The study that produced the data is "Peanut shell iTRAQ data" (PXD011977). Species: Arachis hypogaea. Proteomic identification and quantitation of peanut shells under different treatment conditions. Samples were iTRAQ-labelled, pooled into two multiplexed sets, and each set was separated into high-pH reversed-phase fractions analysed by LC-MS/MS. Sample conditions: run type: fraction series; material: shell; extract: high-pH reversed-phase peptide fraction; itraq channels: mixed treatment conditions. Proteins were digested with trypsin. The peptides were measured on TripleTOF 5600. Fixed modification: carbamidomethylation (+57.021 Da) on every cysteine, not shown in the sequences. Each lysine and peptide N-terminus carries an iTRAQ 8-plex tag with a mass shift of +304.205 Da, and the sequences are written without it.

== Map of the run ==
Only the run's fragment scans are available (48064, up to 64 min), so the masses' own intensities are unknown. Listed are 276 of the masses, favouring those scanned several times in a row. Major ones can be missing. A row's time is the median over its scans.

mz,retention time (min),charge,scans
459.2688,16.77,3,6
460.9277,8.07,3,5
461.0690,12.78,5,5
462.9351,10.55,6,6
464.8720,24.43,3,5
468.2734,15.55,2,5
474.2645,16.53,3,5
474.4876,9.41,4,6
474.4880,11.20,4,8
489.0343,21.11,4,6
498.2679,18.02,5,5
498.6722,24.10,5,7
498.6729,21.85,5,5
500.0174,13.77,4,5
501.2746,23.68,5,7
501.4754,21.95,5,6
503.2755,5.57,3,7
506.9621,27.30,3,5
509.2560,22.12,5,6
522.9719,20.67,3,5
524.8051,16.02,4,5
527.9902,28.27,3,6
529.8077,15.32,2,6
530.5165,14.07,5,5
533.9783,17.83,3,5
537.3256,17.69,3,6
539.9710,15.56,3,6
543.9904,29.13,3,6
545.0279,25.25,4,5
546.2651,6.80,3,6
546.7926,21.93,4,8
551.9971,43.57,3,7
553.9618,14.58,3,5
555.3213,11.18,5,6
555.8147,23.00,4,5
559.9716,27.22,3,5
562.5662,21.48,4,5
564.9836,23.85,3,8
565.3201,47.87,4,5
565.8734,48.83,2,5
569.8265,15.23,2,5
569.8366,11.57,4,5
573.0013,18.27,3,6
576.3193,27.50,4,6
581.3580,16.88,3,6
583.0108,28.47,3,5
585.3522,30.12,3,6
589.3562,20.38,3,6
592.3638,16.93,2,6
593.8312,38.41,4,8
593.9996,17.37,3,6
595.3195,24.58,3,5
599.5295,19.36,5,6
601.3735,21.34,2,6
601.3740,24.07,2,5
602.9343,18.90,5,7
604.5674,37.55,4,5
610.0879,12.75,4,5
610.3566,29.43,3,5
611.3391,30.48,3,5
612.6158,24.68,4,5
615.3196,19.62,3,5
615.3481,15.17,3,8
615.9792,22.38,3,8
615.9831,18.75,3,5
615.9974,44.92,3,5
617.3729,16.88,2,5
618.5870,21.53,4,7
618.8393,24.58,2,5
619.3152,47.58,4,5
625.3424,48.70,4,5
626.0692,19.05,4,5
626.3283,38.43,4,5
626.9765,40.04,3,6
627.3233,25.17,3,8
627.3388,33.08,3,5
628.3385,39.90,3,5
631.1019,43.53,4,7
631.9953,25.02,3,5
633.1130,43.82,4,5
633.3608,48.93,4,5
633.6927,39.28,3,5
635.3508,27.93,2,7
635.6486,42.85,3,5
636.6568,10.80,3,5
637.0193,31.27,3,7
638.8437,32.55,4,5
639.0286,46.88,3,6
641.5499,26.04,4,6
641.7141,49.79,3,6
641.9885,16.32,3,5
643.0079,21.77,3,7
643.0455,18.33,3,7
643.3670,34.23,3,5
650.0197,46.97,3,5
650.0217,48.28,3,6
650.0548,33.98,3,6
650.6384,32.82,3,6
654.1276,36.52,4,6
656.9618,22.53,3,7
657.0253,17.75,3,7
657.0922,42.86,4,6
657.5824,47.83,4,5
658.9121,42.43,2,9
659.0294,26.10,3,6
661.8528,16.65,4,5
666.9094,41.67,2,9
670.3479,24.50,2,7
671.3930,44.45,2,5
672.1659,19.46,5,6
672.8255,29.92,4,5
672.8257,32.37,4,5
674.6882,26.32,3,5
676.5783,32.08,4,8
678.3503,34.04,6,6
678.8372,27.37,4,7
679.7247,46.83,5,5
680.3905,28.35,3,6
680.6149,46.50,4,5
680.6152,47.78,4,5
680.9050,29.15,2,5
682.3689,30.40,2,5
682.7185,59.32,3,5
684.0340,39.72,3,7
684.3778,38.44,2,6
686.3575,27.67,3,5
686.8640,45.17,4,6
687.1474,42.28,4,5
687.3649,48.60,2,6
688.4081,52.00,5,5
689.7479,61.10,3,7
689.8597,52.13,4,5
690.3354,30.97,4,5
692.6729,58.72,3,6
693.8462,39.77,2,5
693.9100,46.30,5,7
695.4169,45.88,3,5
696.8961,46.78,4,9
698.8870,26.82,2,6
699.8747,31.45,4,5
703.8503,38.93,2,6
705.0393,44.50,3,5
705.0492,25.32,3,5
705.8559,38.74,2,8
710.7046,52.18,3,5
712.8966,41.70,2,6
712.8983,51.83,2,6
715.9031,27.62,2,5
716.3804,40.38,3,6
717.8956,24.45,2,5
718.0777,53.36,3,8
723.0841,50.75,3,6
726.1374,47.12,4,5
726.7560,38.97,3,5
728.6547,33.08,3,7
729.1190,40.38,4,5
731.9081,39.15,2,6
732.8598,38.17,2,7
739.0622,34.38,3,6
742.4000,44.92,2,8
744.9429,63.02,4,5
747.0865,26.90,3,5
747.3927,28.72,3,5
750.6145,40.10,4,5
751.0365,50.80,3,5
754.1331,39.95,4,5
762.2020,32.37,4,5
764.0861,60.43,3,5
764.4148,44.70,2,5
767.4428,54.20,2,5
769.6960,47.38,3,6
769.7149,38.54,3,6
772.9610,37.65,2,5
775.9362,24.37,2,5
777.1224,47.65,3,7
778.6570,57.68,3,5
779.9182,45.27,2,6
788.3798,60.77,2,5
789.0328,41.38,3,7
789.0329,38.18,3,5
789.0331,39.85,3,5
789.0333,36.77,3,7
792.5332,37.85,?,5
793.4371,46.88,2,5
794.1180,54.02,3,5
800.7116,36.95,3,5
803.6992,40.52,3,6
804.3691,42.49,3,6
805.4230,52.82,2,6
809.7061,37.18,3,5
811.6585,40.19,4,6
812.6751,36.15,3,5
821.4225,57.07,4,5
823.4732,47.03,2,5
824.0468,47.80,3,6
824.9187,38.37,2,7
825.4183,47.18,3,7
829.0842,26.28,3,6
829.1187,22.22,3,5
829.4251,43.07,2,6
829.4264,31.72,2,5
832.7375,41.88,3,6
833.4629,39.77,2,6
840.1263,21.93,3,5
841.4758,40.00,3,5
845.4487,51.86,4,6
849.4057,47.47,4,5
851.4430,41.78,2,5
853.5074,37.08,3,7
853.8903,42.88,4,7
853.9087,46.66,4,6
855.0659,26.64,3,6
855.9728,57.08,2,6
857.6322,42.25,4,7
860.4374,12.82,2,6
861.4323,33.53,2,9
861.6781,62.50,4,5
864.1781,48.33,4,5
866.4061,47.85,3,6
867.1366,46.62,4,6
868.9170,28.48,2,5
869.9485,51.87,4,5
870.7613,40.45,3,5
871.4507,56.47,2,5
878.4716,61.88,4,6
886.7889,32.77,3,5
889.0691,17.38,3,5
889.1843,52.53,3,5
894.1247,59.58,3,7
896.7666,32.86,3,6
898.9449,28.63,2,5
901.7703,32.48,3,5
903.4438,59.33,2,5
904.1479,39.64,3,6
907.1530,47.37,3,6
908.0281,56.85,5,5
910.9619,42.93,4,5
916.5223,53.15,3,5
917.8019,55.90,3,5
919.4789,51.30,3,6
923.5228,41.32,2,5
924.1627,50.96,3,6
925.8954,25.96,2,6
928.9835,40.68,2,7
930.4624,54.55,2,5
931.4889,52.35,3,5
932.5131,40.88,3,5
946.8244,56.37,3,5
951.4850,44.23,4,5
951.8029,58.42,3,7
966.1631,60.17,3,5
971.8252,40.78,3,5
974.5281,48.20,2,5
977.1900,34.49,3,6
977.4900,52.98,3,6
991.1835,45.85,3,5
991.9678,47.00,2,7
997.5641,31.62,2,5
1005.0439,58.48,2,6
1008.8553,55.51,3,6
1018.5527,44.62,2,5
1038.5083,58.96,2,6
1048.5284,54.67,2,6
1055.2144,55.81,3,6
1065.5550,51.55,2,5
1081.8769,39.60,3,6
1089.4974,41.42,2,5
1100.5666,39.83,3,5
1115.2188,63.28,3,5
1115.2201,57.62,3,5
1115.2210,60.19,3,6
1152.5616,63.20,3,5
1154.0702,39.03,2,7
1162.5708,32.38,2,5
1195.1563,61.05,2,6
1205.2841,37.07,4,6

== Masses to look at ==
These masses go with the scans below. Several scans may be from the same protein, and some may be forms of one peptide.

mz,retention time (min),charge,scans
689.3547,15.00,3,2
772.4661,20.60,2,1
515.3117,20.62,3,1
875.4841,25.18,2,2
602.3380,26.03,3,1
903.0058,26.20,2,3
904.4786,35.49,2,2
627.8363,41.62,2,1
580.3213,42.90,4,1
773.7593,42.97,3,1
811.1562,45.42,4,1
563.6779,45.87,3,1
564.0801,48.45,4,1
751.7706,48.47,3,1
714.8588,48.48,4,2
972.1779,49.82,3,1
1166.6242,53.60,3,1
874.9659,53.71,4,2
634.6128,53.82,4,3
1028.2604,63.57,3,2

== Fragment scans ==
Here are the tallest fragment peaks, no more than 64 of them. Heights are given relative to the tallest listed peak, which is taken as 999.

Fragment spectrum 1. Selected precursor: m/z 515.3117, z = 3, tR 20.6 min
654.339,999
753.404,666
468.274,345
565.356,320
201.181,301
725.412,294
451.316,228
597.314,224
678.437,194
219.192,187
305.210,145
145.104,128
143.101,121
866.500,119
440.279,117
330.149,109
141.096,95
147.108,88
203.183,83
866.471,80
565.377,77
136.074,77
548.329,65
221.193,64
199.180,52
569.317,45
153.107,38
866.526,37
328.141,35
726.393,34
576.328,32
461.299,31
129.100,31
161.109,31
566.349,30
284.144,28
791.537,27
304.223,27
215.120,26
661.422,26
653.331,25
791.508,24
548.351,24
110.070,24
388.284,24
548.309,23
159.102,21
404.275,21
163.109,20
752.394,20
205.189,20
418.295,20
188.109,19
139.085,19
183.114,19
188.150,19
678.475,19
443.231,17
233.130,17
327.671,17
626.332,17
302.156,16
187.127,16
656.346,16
Peptide: YEGVILNK, 99%
Peak labels: y1 451.316 | y2 565.356 | y3 678.437 | y4 791.537 | b1 468.274 | b2 597.314 | b3 654.339 | b4 753.404 | b5 866.500 | y2-NH3 548.329 | y3-NH3 661.422 | a1 440.279 | a2 569.317 | a3 626.332 | a4 725.412 | immonium Y 136.074 | whole tag 305.210

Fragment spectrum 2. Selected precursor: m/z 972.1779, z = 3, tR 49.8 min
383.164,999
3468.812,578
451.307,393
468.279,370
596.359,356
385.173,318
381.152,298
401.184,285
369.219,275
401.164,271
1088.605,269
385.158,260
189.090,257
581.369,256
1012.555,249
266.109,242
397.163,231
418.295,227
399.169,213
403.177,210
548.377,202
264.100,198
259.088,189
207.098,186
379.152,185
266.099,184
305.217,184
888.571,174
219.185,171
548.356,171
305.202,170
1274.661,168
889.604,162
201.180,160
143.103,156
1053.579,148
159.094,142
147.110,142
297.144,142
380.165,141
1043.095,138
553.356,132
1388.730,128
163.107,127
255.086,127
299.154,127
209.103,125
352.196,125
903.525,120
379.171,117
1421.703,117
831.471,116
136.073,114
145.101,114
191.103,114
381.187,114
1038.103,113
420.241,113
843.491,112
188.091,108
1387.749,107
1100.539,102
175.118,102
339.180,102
Peptide: no peptide assigned

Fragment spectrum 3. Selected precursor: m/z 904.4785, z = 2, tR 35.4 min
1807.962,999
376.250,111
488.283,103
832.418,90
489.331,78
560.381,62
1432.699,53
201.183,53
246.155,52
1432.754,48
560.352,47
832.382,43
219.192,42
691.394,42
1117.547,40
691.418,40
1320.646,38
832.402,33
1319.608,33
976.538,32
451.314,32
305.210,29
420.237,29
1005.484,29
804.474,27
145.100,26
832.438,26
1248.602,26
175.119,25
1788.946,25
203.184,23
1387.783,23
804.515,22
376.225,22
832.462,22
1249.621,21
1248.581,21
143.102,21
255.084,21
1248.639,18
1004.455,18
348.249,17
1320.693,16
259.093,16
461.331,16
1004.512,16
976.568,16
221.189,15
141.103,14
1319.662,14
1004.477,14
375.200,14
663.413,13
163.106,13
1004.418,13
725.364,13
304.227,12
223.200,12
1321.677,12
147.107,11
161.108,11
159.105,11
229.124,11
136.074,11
Peptide: ALAMIGDGATDLEAR, 99%
Peak labels: y1 175.119 | y2 246.155 | y3 375.200 | y4 488.283 | y8 832.418 | y10 1004.455 | y11 1117.547 | y12 1248.581 | y13 1319.608 | y14 1432.699 | b1 376.250 | b2 489.331 | b3 560.381 | b4 691.418 | b7 976.538 | b11 1320.693 | a1 348.249 | a2 461.331 | a4 663.413 | p 1807.962 | whole tag 305.210

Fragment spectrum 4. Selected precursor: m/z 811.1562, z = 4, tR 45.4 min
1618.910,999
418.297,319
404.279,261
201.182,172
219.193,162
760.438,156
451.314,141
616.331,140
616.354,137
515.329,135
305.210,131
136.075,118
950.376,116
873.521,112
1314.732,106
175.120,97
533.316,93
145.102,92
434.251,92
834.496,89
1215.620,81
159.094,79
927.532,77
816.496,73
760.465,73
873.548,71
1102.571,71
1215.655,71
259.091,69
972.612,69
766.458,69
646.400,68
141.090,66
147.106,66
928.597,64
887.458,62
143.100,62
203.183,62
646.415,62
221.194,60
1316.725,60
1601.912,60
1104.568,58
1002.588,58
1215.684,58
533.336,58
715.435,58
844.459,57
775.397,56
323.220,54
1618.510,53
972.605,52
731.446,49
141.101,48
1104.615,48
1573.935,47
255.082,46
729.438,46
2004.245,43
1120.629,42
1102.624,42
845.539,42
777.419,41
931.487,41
Peptide: EVISTPPGASFDYDLLEGDSDIPGTVSR, 90%
Peak labels: y1 175.120 | y6 616.331 | y7 729.438 | y8 844.459 | y9 931.487 | b1 434.251 | b2 533.316 | b3 646.400 | b5 834.496 | b4-H2O 715.435 | immonium Y 136.075

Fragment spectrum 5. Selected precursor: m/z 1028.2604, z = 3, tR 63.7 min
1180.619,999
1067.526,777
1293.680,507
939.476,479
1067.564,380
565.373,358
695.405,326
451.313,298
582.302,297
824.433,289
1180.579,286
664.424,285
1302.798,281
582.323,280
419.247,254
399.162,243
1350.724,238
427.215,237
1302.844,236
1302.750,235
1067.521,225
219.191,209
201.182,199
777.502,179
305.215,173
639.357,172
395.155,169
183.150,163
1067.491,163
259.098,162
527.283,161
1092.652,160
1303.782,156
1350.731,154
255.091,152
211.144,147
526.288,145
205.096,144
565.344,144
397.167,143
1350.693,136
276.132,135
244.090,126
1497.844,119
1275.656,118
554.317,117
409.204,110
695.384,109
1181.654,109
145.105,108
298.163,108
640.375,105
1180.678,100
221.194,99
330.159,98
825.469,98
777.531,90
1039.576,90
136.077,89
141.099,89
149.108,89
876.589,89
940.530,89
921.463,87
Peptide: NYLEDQLLGFALVPLSEVLVNK, 99%
Peak labels: y1 451.313 | y3 664.424 | y4 777.502 | y5 876.589 | y7 1092.652 | y9 1302.798 | b2 582.323 | b3 695.405 | b4 824.433 | b5 939.476 | b6 1067.526 | b7 1180.619 | b8 1293.680 | b9 1350.724 | b5-H2O 921.463 | a2 554.317 | internal-PL-CO 183.150 | internal-GF 205.096 | internal-PL 211.144 | internal-GFA 276.132 | internal-PLSEV 526.288 | immonium Y 136.077

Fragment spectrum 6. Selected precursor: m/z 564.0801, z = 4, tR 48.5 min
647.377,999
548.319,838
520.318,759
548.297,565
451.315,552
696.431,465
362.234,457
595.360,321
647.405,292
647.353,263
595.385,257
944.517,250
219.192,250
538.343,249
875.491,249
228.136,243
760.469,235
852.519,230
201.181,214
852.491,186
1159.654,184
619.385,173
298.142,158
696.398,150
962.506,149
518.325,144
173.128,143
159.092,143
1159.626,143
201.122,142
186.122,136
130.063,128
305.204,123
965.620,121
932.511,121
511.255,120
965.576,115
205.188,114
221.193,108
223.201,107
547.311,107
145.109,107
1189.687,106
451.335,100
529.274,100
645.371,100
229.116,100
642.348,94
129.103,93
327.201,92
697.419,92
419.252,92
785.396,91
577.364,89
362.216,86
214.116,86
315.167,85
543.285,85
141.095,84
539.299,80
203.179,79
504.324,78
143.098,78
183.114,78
Peptide: GWVIDSINVLGVTGSK, 99%
Peak labels: y1 451.315 | y2 538.343 | y4 696.431 | y6 852.519 | y7 965.576 | b1 362.234 | b2 548.319 | b3 647.377 | b4 760.469 | b5 875.491 | b6 962.506 | y3-H2O 577.364 | b6-H2O 944.517 | a2 520.318 | a3 619.385 | internal-SI-CO 173.128 | internal-SI-H2O 183.114 | internal-SI 201.122 | internal-IN 228.136 | internal-ID 229.116 | internal-SIN 315.167 | internal-INV 327.201 | immonium W 159.092

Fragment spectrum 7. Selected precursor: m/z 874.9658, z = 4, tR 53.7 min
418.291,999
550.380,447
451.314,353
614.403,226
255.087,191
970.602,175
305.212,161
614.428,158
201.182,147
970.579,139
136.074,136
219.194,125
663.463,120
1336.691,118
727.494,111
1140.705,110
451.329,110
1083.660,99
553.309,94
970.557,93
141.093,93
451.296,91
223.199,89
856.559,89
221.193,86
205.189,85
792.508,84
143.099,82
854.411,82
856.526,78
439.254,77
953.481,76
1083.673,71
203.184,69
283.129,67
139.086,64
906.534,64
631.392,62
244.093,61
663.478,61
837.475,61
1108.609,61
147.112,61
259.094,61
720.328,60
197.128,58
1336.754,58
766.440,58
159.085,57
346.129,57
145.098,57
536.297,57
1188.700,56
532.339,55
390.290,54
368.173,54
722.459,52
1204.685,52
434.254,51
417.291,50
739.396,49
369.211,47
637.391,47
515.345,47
Peptide: IPVIENLGATEDQFDTIDLSDNEIVK, 99%
Peak labels: y1 451.314 | y2 550.380 | y3 663.463 | y4 792.508 | y5 906.534 | y7 1108.609 | y9 1336.691 | b1 418.291 | b2 515.345 | b3 614.403 | b4 727.494 | b5 856.526 | b6 970.579 | b7 1083.673 | internal-PV 197.128 | internal-EN 244.093 | internal-PVIE 439.254 | whole tag 305.212

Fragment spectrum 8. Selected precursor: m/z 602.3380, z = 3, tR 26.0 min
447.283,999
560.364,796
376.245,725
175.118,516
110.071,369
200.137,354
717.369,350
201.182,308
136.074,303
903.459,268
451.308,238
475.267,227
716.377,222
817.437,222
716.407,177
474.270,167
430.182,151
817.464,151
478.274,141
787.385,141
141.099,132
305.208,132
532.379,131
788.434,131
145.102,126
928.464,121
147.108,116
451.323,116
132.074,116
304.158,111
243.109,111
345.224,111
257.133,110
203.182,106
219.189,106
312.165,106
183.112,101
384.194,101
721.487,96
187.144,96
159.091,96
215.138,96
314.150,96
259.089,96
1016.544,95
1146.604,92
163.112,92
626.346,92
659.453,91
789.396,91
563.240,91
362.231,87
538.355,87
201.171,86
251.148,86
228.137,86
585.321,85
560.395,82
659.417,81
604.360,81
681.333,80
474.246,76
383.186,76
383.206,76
Peptide: AAIVNSQTLEEVAR, 99%
Peak labels: y1 175.118 | y3 345.224 | y4 474.270 | y6 716.407 | y7 817.437 | b1 376.245 | b2 447.283 | b3 560.364 | y8-NH3 928.464 | a3 532.379

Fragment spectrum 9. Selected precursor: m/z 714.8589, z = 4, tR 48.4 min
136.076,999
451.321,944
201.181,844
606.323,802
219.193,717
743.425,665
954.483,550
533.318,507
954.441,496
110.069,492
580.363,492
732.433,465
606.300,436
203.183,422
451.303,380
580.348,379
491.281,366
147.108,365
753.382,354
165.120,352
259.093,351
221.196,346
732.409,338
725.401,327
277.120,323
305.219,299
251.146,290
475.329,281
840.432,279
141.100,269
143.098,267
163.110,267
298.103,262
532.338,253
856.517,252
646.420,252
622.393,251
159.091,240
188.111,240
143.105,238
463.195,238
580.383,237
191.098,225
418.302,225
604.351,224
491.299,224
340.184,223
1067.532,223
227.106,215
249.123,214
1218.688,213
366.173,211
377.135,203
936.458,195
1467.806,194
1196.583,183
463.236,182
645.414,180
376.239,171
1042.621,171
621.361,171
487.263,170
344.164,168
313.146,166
Peptide: WDFSNLEN(deam)AFEEGGVLYEK, 50% or WDFSNLENAFEEGGVLYEK as its M+1 isotope, 35%
Deamidation and a 13C precursor both add about 1 Da.
Peak labels, taking the likeliest candidate: y1 451.321 | y2 580.363 | y3 743.425 | y4 856.517 | b1 491.299 | b2 606.323 | b3 753.382 | b4 840.432 | b5 954.483 | b6 1067.532 | b7 1196.583 | b5-H2O 936.458 | a3 725.401 | immonium Y 136.076 | immonium W 159.091

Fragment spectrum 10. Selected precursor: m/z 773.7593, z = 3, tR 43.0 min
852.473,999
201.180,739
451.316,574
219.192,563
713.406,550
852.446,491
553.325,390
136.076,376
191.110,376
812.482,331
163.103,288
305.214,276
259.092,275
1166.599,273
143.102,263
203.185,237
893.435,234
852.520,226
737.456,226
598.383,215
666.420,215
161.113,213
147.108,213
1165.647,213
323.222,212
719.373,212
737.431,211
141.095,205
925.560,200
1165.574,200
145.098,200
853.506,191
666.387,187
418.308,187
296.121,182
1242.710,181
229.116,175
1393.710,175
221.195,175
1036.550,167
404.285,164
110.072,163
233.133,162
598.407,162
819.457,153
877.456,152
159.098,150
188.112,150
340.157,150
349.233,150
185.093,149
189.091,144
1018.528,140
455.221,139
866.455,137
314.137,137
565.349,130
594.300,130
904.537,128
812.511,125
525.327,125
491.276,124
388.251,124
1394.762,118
Peptide: TFLADPSEVEIVDFK as its M+1 isotope, 99%
Peak labels: y1 451.316 | y2 598.383 | y3 713.406 | y4 812.482 | y5 925.560 | b2 553.325 | b3 666.420 | b4 737.456 | b5 852.473 | b7 1036.550 | b10 1393.710 | a2 525.327

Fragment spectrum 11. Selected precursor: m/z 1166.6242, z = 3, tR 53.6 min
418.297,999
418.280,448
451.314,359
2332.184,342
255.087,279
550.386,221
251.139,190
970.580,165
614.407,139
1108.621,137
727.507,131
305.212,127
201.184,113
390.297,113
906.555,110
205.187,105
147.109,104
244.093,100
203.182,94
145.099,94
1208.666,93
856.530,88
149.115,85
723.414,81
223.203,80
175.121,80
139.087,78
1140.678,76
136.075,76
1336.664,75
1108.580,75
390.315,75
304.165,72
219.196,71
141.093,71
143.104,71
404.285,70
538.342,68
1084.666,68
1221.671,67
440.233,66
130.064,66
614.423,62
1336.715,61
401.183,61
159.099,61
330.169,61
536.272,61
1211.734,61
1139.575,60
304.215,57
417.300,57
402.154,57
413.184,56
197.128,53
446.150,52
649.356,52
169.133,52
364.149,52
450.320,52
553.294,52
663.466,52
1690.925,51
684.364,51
Peptide: IPVIENLGATEDQFDTIDLSDNEIVK as its M+1 isotope, 98%
Peak labels: y1 451.314 | y2 550.386 | y3 663.466 | y5 906.555 | y7 1108.621 | y9 1336.715 | b1 418.297 | b3 614.423 | b4 727.507 | b5 856.530 | b6 970.580 | b8 1140.678 | b9 1211.734 | a1 390.297 | internal-FDT 364.149 | internal-SDNE 446.150 | internal-PVIEN 553.294 | whole tag 305.212

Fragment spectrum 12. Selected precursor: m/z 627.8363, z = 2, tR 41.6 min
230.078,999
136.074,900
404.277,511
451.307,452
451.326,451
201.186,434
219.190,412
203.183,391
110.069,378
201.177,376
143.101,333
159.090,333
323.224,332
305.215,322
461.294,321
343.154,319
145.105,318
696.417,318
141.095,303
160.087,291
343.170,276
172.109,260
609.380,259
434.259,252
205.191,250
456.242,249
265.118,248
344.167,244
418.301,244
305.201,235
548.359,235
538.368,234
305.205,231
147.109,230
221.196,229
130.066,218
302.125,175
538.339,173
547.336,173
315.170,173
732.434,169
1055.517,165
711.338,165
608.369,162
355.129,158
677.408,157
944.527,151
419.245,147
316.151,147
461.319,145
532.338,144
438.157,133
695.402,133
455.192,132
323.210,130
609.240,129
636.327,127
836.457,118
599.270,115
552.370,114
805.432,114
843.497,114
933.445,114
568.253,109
Peptide: no peptide assigned

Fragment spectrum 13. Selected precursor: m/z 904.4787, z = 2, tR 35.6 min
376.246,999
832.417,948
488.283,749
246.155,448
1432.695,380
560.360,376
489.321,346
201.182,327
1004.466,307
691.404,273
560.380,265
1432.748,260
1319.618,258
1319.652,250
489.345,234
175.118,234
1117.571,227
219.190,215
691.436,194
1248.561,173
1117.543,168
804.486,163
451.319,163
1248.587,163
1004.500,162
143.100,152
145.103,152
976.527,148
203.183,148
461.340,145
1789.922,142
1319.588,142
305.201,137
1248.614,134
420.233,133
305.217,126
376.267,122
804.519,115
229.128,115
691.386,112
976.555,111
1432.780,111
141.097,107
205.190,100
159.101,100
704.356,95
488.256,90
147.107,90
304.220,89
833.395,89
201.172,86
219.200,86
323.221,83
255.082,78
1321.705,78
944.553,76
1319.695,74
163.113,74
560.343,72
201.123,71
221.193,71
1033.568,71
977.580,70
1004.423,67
The same precursor as scan 3 and at about the same time. The peaks in common include scan 3's y2, y4, y8, y10, y11, y12, y13 and y14.
Peptide: ALAMIGDGATDLEAR, 99%
Peak labels: y1 175.118 | y2 246.155 | y4 488.283 | y6 704.356 | y8 832.417 | y10 1004.466 | y11 1117.543 | y12 1248.587 | y13 1319.618 | y14 1432.695 | b1 376.246 | b3 560.380 | b4 691.404 | b5 804.486 | b7 976.555 | b8 1033.568 | y2-NH3 229.128 | a2 461.340

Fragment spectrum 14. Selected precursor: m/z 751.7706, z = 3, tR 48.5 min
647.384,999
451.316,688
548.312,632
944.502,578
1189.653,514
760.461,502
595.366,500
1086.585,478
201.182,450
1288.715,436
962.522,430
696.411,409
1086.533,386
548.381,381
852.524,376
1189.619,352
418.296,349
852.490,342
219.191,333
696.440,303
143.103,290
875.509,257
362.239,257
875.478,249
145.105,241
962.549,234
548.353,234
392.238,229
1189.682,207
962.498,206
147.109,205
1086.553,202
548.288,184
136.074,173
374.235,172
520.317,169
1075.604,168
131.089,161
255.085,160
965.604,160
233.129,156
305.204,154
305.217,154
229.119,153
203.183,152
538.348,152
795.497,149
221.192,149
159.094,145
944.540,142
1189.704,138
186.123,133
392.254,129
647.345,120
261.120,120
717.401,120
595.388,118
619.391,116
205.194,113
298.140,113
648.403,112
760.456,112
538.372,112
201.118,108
Same neutral mass as scan 6, in a different charge state and at about the same time. Shared peaks include that scan's b2, b3, b4, b5, b6, y1, y2 and y6.
Peptide: GWVIDSINVLGVTGSK, 99%
Peak labels: y1 451.316 | y2 538.348 | y3 595.366 | y4 696.411 | y5 795.497 | y6 852.524 | y7 965.604 | b1 362.239 | b2 548.312 | b3 647.384 | b4 760.461 | b5 875.478 | b6 962.522 | b7 1075.604 | b8 1189.653 | b9 1288.715 | b6-H2O 944.502 | a2 520.317 | a3 619.391 | internal-ID 229.119 | immonium W 159.094

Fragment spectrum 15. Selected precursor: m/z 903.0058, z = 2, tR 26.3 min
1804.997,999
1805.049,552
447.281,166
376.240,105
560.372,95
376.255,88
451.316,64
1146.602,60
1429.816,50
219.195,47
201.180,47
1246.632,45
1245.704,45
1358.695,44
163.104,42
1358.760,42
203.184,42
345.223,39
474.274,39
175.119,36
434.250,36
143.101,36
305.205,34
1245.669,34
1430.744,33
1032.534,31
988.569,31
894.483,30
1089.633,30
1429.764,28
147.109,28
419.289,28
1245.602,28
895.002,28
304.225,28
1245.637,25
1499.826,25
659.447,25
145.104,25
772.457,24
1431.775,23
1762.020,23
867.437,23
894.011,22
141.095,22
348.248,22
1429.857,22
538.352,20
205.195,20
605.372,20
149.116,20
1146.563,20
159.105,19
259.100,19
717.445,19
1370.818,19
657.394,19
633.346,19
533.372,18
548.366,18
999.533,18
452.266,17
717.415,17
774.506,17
The same neutral mass as scan 8, in a different charge state and at about the same time. The peaks in common include scan 8's b1, b2, b3, y1, y3 and y4.
Peptide: AAIVNSQTLEEVAR, 99%
Peak labels: y1 175.119 | y3 345.223 | y4 474.274 | y9 1032.534 | y10 1146.563 | y11 1245.637 | y13 1429.764 | b1 376.255 | b2 447.281 | b3 560.372 | b4 659.447 | b7 988.569 | b8 1089.633 | a1 348.248 | a2 419.289 | p-H2O++ 894.011 | p-NH3++ 894.483

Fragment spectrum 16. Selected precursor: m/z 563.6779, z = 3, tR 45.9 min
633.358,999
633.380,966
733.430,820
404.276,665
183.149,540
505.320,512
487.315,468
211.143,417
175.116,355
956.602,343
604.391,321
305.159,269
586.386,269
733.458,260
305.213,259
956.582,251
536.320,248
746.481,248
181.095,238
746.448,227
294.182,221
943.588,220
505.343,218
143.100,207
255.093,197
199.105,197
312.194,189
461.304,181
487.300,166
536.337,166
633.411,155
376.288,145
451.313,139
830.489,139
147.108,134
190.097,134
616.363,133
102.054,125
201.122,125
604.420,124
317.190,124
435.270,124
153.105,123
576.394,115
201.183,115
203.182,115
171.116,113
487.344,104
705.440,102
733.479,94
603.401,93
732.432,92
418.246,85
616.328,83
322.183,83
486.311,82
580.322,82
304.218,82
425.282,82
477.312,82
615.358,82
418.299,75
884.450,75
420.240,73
Peptide: VTVEPIIPTIFR, 99%
Peak labels: y1 175.116 | y2 322.183 | y3 435.270 | y4 536.320 | y5 633.380 | y5++ 317.190 | y6 746.448 | y8 956.602 | b1 404.276 | b2 505.320 | b3 604.391 | b4 733.430 | b5 830.489 | b6 943.588 | y2-NH3 305.159 | y3-NH3 418.246 | y5-H2O 615.358 | b2-H2O 487.315 | b3-H2O 586.386 | a1 376.288 | a3 576.394 | a4 705.440 | internal-PT-H2O 181.095 | internal-PI-CO 183.149 | internal-PT 199.105 | internal-TV 201.122 | internal-PI 211.143 | immonium E 102.054 | whole tag 305.213

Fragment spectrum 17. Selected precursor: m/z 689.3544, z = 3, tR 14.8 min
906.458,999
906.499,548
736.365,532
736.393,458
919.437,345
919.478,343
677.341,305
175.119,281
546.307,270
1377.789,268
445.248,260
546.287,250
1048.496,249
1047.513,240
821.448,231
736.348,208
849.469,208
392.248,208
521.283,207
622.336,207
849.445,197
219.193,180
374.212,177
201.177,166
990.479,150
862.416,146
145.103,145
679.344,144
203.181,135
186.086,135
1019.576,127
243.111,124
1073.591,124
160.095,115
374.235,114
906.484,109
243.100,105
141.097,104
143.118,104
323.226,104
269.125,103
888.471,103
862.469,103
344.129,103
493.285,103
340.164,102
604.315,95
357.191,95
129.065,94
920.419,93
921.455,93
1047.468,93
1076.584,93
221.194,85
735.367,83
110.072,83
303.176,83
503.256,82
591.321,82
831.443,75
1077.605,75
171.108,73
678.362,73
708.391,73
Peptide: SETGGLGLGAGGQMTAAQR, 99%
Peak labels: y1 175.119 | y2 303.176 | y3 374.212 | y4 445.248 | y5 546.307 | y6 677.341 | y8 862.416 | y9 919.437 | y10 990.479 | y11 1047.513 | b1 392.248 | b2 521.283 | b3 622.336 | b4 679.344 | b5 736.365 | b6 849.469 | b7 906.484 | b8 1019.576 | b9 1076.584 | y3-NH3 357.191 | b3-H2O 604.315 | b6-H2O 831.443 | b7-H2O 888.471 | a2 493.285 | internal-GAG 186.086 | internal-GGQ 243.111

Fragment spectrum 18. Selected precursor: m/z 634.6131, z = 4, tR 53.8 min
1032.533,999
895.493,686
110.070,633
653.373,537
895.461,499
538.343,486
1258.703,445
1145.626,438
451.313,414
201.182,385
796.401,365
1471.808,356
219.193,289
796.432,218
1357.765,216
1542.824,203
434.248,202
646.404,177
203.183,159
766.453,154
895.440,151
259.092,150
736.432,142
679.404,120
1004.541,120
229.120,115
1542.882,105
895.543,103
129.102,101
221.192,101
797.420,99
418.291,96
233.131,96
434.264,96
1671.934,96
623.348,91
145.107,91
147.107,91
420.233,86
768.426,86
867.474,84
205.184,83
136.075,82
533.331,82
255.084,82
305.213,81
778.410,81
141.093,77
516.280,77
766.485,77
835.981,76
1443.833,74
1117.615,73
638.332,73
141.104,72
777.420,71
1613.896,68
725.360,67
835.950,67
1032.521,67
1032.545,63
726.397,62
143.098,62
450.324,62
Peptide: EFGSAVHILVNAAGVLDSK, 99%
Peak labels: y1 451.313 | y2 538.343 | y3 653.373 | y4 766.453 | b1 434.248 | b3 638.332 | b4 725.360 | b5 796.401 | b6 895.493 | b7 1032.545 | b8 1145.626 | b9 1258.703 | b10 1357.765 | b10++ 679.404 | b11 1471.808 | b12 1542.882 | b13 1613.896 | b14++ 835.950 | b5-H2O 778.410 | a7 1004.541 | a8 1117.615 | immonium H 110.070 | whole tag 305.213

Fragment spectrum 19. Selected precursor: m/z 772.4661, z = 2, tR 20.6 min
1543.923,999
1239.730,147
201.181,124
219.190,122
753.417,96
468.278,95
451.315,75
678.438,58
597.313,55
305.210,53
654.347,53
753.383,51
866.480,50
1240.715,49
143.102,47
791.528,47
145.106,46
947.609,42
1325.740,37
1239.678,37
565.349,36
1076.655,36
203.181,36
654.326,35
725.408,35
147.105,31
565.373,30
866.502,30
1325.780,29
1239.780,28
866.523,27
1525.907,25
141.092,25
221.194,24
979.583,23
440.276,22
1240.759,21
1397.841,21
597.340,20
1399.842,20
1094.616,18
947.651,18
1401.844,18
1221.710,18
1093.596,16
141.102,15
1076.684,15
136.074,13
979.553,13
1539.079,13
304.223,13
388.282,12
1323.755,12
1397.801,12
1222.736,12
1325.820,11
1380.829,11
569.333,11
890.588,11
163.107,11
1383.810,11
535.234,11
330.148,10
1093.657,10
The same neutral mass as scan 1, in a different charge state and at about the same time. The peaks in common include scan 1's b1, b2, b3, b4, b5, y1, y3 and y4.
Peptide: YEGVILNK, 99%
Peak labels: y1 451.315 | y3 678.438 | y4 791.528 | y5 890.588 | y6 947.609 | y7 1076.655 | b1 468.278 | b2 597.313 | b3 654.347 | b4 753.417 | b5 866.502 | b6 979.583 | a1 440.276 | a2 569.333 | a4 725.408 | p 1543.923 | immonium Y 136.074 | whole tag 305.210

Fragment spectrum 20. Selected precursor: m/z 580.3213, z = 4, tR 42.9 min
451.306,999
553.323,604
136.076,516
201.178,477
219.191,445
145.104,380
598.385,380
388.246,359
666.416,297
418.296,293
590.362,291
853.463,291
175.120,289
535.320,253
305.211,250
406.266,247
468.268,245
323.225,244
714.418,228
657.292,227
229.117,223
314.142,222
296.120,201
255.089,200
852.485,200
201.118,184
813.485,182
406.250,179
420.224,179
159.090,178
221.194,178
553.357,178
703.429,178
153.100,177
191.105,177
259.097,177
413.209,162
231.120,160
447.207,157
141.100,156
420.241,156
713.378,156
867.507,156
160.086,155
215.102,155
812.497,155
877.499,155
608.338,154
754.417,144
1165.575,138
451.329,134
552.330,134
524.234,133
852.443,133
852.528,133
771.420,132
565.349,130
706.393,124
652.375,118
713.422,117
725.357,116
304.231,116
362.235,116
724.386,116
Peptide: TFLADPSEVEIVDFK, 99%
Peak labels: y1 451.329 | y2 598.385 | y3 713.422 | y4 812.497 | b1 406.266 | b2 553.323 | b3 666.416 | b5 852.485 | b2-H2O 535.320

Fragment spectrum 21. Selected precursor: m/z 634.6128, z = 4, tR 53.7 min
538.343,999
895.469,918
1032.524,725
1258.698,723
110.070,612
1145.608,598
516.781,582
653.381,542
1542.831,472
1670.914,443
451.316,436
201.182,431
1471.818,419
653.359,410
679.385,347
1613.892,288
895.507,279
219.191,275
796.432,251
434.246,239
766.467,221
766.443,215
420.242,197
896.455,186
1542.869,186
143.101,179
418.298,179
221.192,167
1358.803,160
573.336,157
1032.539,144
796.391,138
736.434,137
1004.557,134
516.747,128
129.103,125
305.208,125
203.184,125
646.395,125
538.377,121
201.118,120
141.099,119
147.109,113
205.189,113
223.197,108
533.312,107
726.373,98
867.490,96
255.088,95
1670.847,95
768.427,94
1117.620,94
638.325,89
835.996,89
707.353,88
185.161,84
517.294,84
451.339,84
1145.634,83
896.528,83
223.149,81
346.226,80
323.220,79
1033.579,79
The same precursor as scan 18 and at about the same time. The peaks in common include scan 18's b9, b11, b12, b13, y1, y2, y3 and y4.
Peptide: EFGSAVHILVNAAGVLDSK, 99%
Peak labels: y1 451.316 | y2 538.343 | y3 653.381 | y4 766.467 | b6 895.469 | b7 1032.539 | b7++ 516.781 | b8 1145.634 | b9 1258.698 | b10++ 679.385 | b11 1471.818 | b12 1542.869 | b13 1613.892 | b14 1670.914 | b4-H2O 707.353 | a6 867.490 | immonium H 110.070

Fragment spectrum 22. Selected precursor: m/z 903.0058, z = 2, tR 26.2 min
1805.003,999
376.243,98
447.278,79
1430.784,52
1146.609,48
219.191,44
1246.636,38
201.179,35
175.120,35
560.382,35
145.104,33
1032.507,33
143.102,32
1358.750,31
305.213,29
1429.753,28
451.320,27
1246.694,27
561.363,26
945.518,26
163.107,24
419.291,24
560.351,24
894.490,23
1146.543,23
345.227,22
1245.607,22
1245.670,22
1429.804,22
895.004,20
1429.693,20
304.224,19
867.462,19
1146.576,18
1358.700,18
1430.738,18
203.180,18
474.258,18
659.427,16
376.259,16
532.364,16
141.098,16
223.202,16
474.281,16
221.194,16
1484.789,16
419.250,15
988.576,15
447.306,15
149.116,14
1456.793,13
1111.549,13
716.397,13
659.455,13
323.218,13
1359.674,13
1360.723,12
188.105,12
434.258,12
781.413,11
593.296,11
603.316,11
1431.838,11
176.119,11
The same precursor as scan 15 and at about the same time. The peaks in common include scan 15's b7, y1, y3, y10 and y13.
Peptide: AAIVNSQTLEEVAR, 99%
Peak labels: y1 175.120 | y3 345.227 | y4 474.258 | y5 603.316 | y6 716.397 | y8 945.518 | y10 1146.576 | y12 1358.750 | y13 1429.753 | b1 376.243 | b4 659.427 | b7 988.576 | a2 419.291 | p-NH3++ 894.490 | p 1805.003 | whole tag 305.213

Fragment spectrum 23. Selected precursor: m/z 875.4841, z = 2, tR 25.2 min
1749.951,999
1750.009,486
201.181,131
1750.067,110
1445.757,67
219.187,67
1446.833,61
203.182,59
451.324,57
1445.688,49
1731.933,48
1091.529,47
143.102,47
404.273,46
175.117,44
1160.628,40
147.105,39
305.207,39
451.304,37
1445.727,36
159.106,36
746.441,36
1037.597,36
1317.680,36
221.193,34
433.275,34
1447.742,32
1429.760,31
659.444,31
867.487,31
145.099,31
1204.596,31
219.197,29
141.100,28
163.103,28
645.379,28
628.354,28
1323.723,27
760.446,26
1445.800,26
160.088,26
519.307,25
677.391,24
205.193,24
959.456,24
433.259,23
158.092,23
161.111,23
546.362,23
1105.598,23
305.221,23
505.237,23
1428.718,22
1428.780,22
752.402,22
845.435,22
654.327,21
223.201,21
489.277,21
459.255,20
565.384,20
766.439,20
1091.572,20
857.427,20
Peptide: no confident match

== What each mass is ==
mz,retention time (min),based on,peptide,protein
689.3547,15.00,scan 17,SETGGLGLGAGGQMTAAQR,G-patch domain-containing protein (A0A444ZHL7)
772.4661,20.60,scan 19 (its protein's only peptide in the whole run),YEGVILNK,60S ribosomal protein L11 (A0A444WXD7) (rests on one peptide)
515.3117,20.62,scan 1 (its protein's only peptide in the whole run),YEGVILNK,60S ribosomal protein L11 (A0A444WXD7) (rests on one peptide)
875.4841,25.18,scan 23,unknown,-
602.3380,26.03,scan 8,AAIVNSQTLEEVAR,U2A'/phosphoprotein 32 family A C-terminal domain-containing protein (A0A445DG83)
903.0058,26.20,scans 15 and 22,AAIVNSQTLEEVAR,U2A'/phosphoprotein 32 family A C-terminal domain-containing protein (A0A445DG83)
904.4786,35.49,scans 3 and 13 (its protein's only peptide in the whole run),ALAMIGDGATDLEAR,phosphoserine phosphatase (A0A444X7N1) (rests on one peptide)
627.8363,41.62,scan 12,unknown,-
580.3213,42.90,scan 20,TFLADPSEVEIVDFK,Protein kinase domain-containing protein (A0A445CW92)
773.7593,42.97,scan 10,TFLADPSEVEIVDFK as its M+1 isotope,Protein kinase domain-containing protein (A0A445CW92)
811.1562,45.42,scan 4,EVISTPPGASFDYDLLEGDSDIPGTVSR,Protein kinase domain-containing protein (A0A445CW92)
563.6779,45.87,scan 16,VTVEPIIPTIFR,Kinesin-like protein (A0A445AWS3)
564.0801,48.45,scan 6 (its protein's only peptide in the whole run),GWVIDSINVLGVTGSK,alpha-D-xyloside xylohydrolase (A0A6B9VD99) (rests on one peptide)
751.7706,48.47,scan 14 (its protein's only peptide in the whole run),GWVIDSINVLGVTGSK,alpha-D-xyloside xylohydrolase (A0A6B9VD99) (rests on one peptide)
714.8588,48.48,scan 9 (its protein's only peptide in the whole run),WDFSNLEN(deam)AFEEGGVLYEK (uncertain),Protein HEAT INTOLERANT 4-like (A0A444ZXA3) (rests on one peptide)
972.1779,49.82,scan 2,unknown,-
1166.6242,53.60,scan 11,IPVIENLGATEDQFDTIDLSDNEIVK as its M+1 isotope,U2A'/phosphoprotein 32 family A C-terminal domain-containing protein (A0A445DG83)
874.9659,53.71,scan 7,IPVIENLGATEDQFDTIDLSDNEIVK,U2A'/phosphoprotein 32 family A C-terminal domain-containing protein (A0A445DG83)
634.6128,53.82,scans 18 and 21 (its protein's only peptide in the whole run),EFGSAVHILVNAAGVLDSK,Ketoreductase domain-containing protein (A0A445CT02) (rests on one peptide)
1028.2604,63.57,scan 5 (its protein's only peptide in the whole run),NYLEDQLLGFALVPLSEVLVNK,C2 domain-containing protein (A0A445C3B8) (rests on one peptide)

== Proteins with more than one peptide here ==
- Scans 4, 10 and 20: 2 peptides of Protein kinase domain-containing protein (Ahy_A06g030454, A0A445CW92). These scans cover residues 4-31 and 520-534 of its 634 residues.
- Scans 7, 8, 11, 15 and 22: 2 peptides of U2A'/phosphoprotein 32 family A C-terminal domain-containing protein (Ahy_A04g019610, A0A445DG83). These scans cover residues 31-56 and 212-225 of its 287 residues.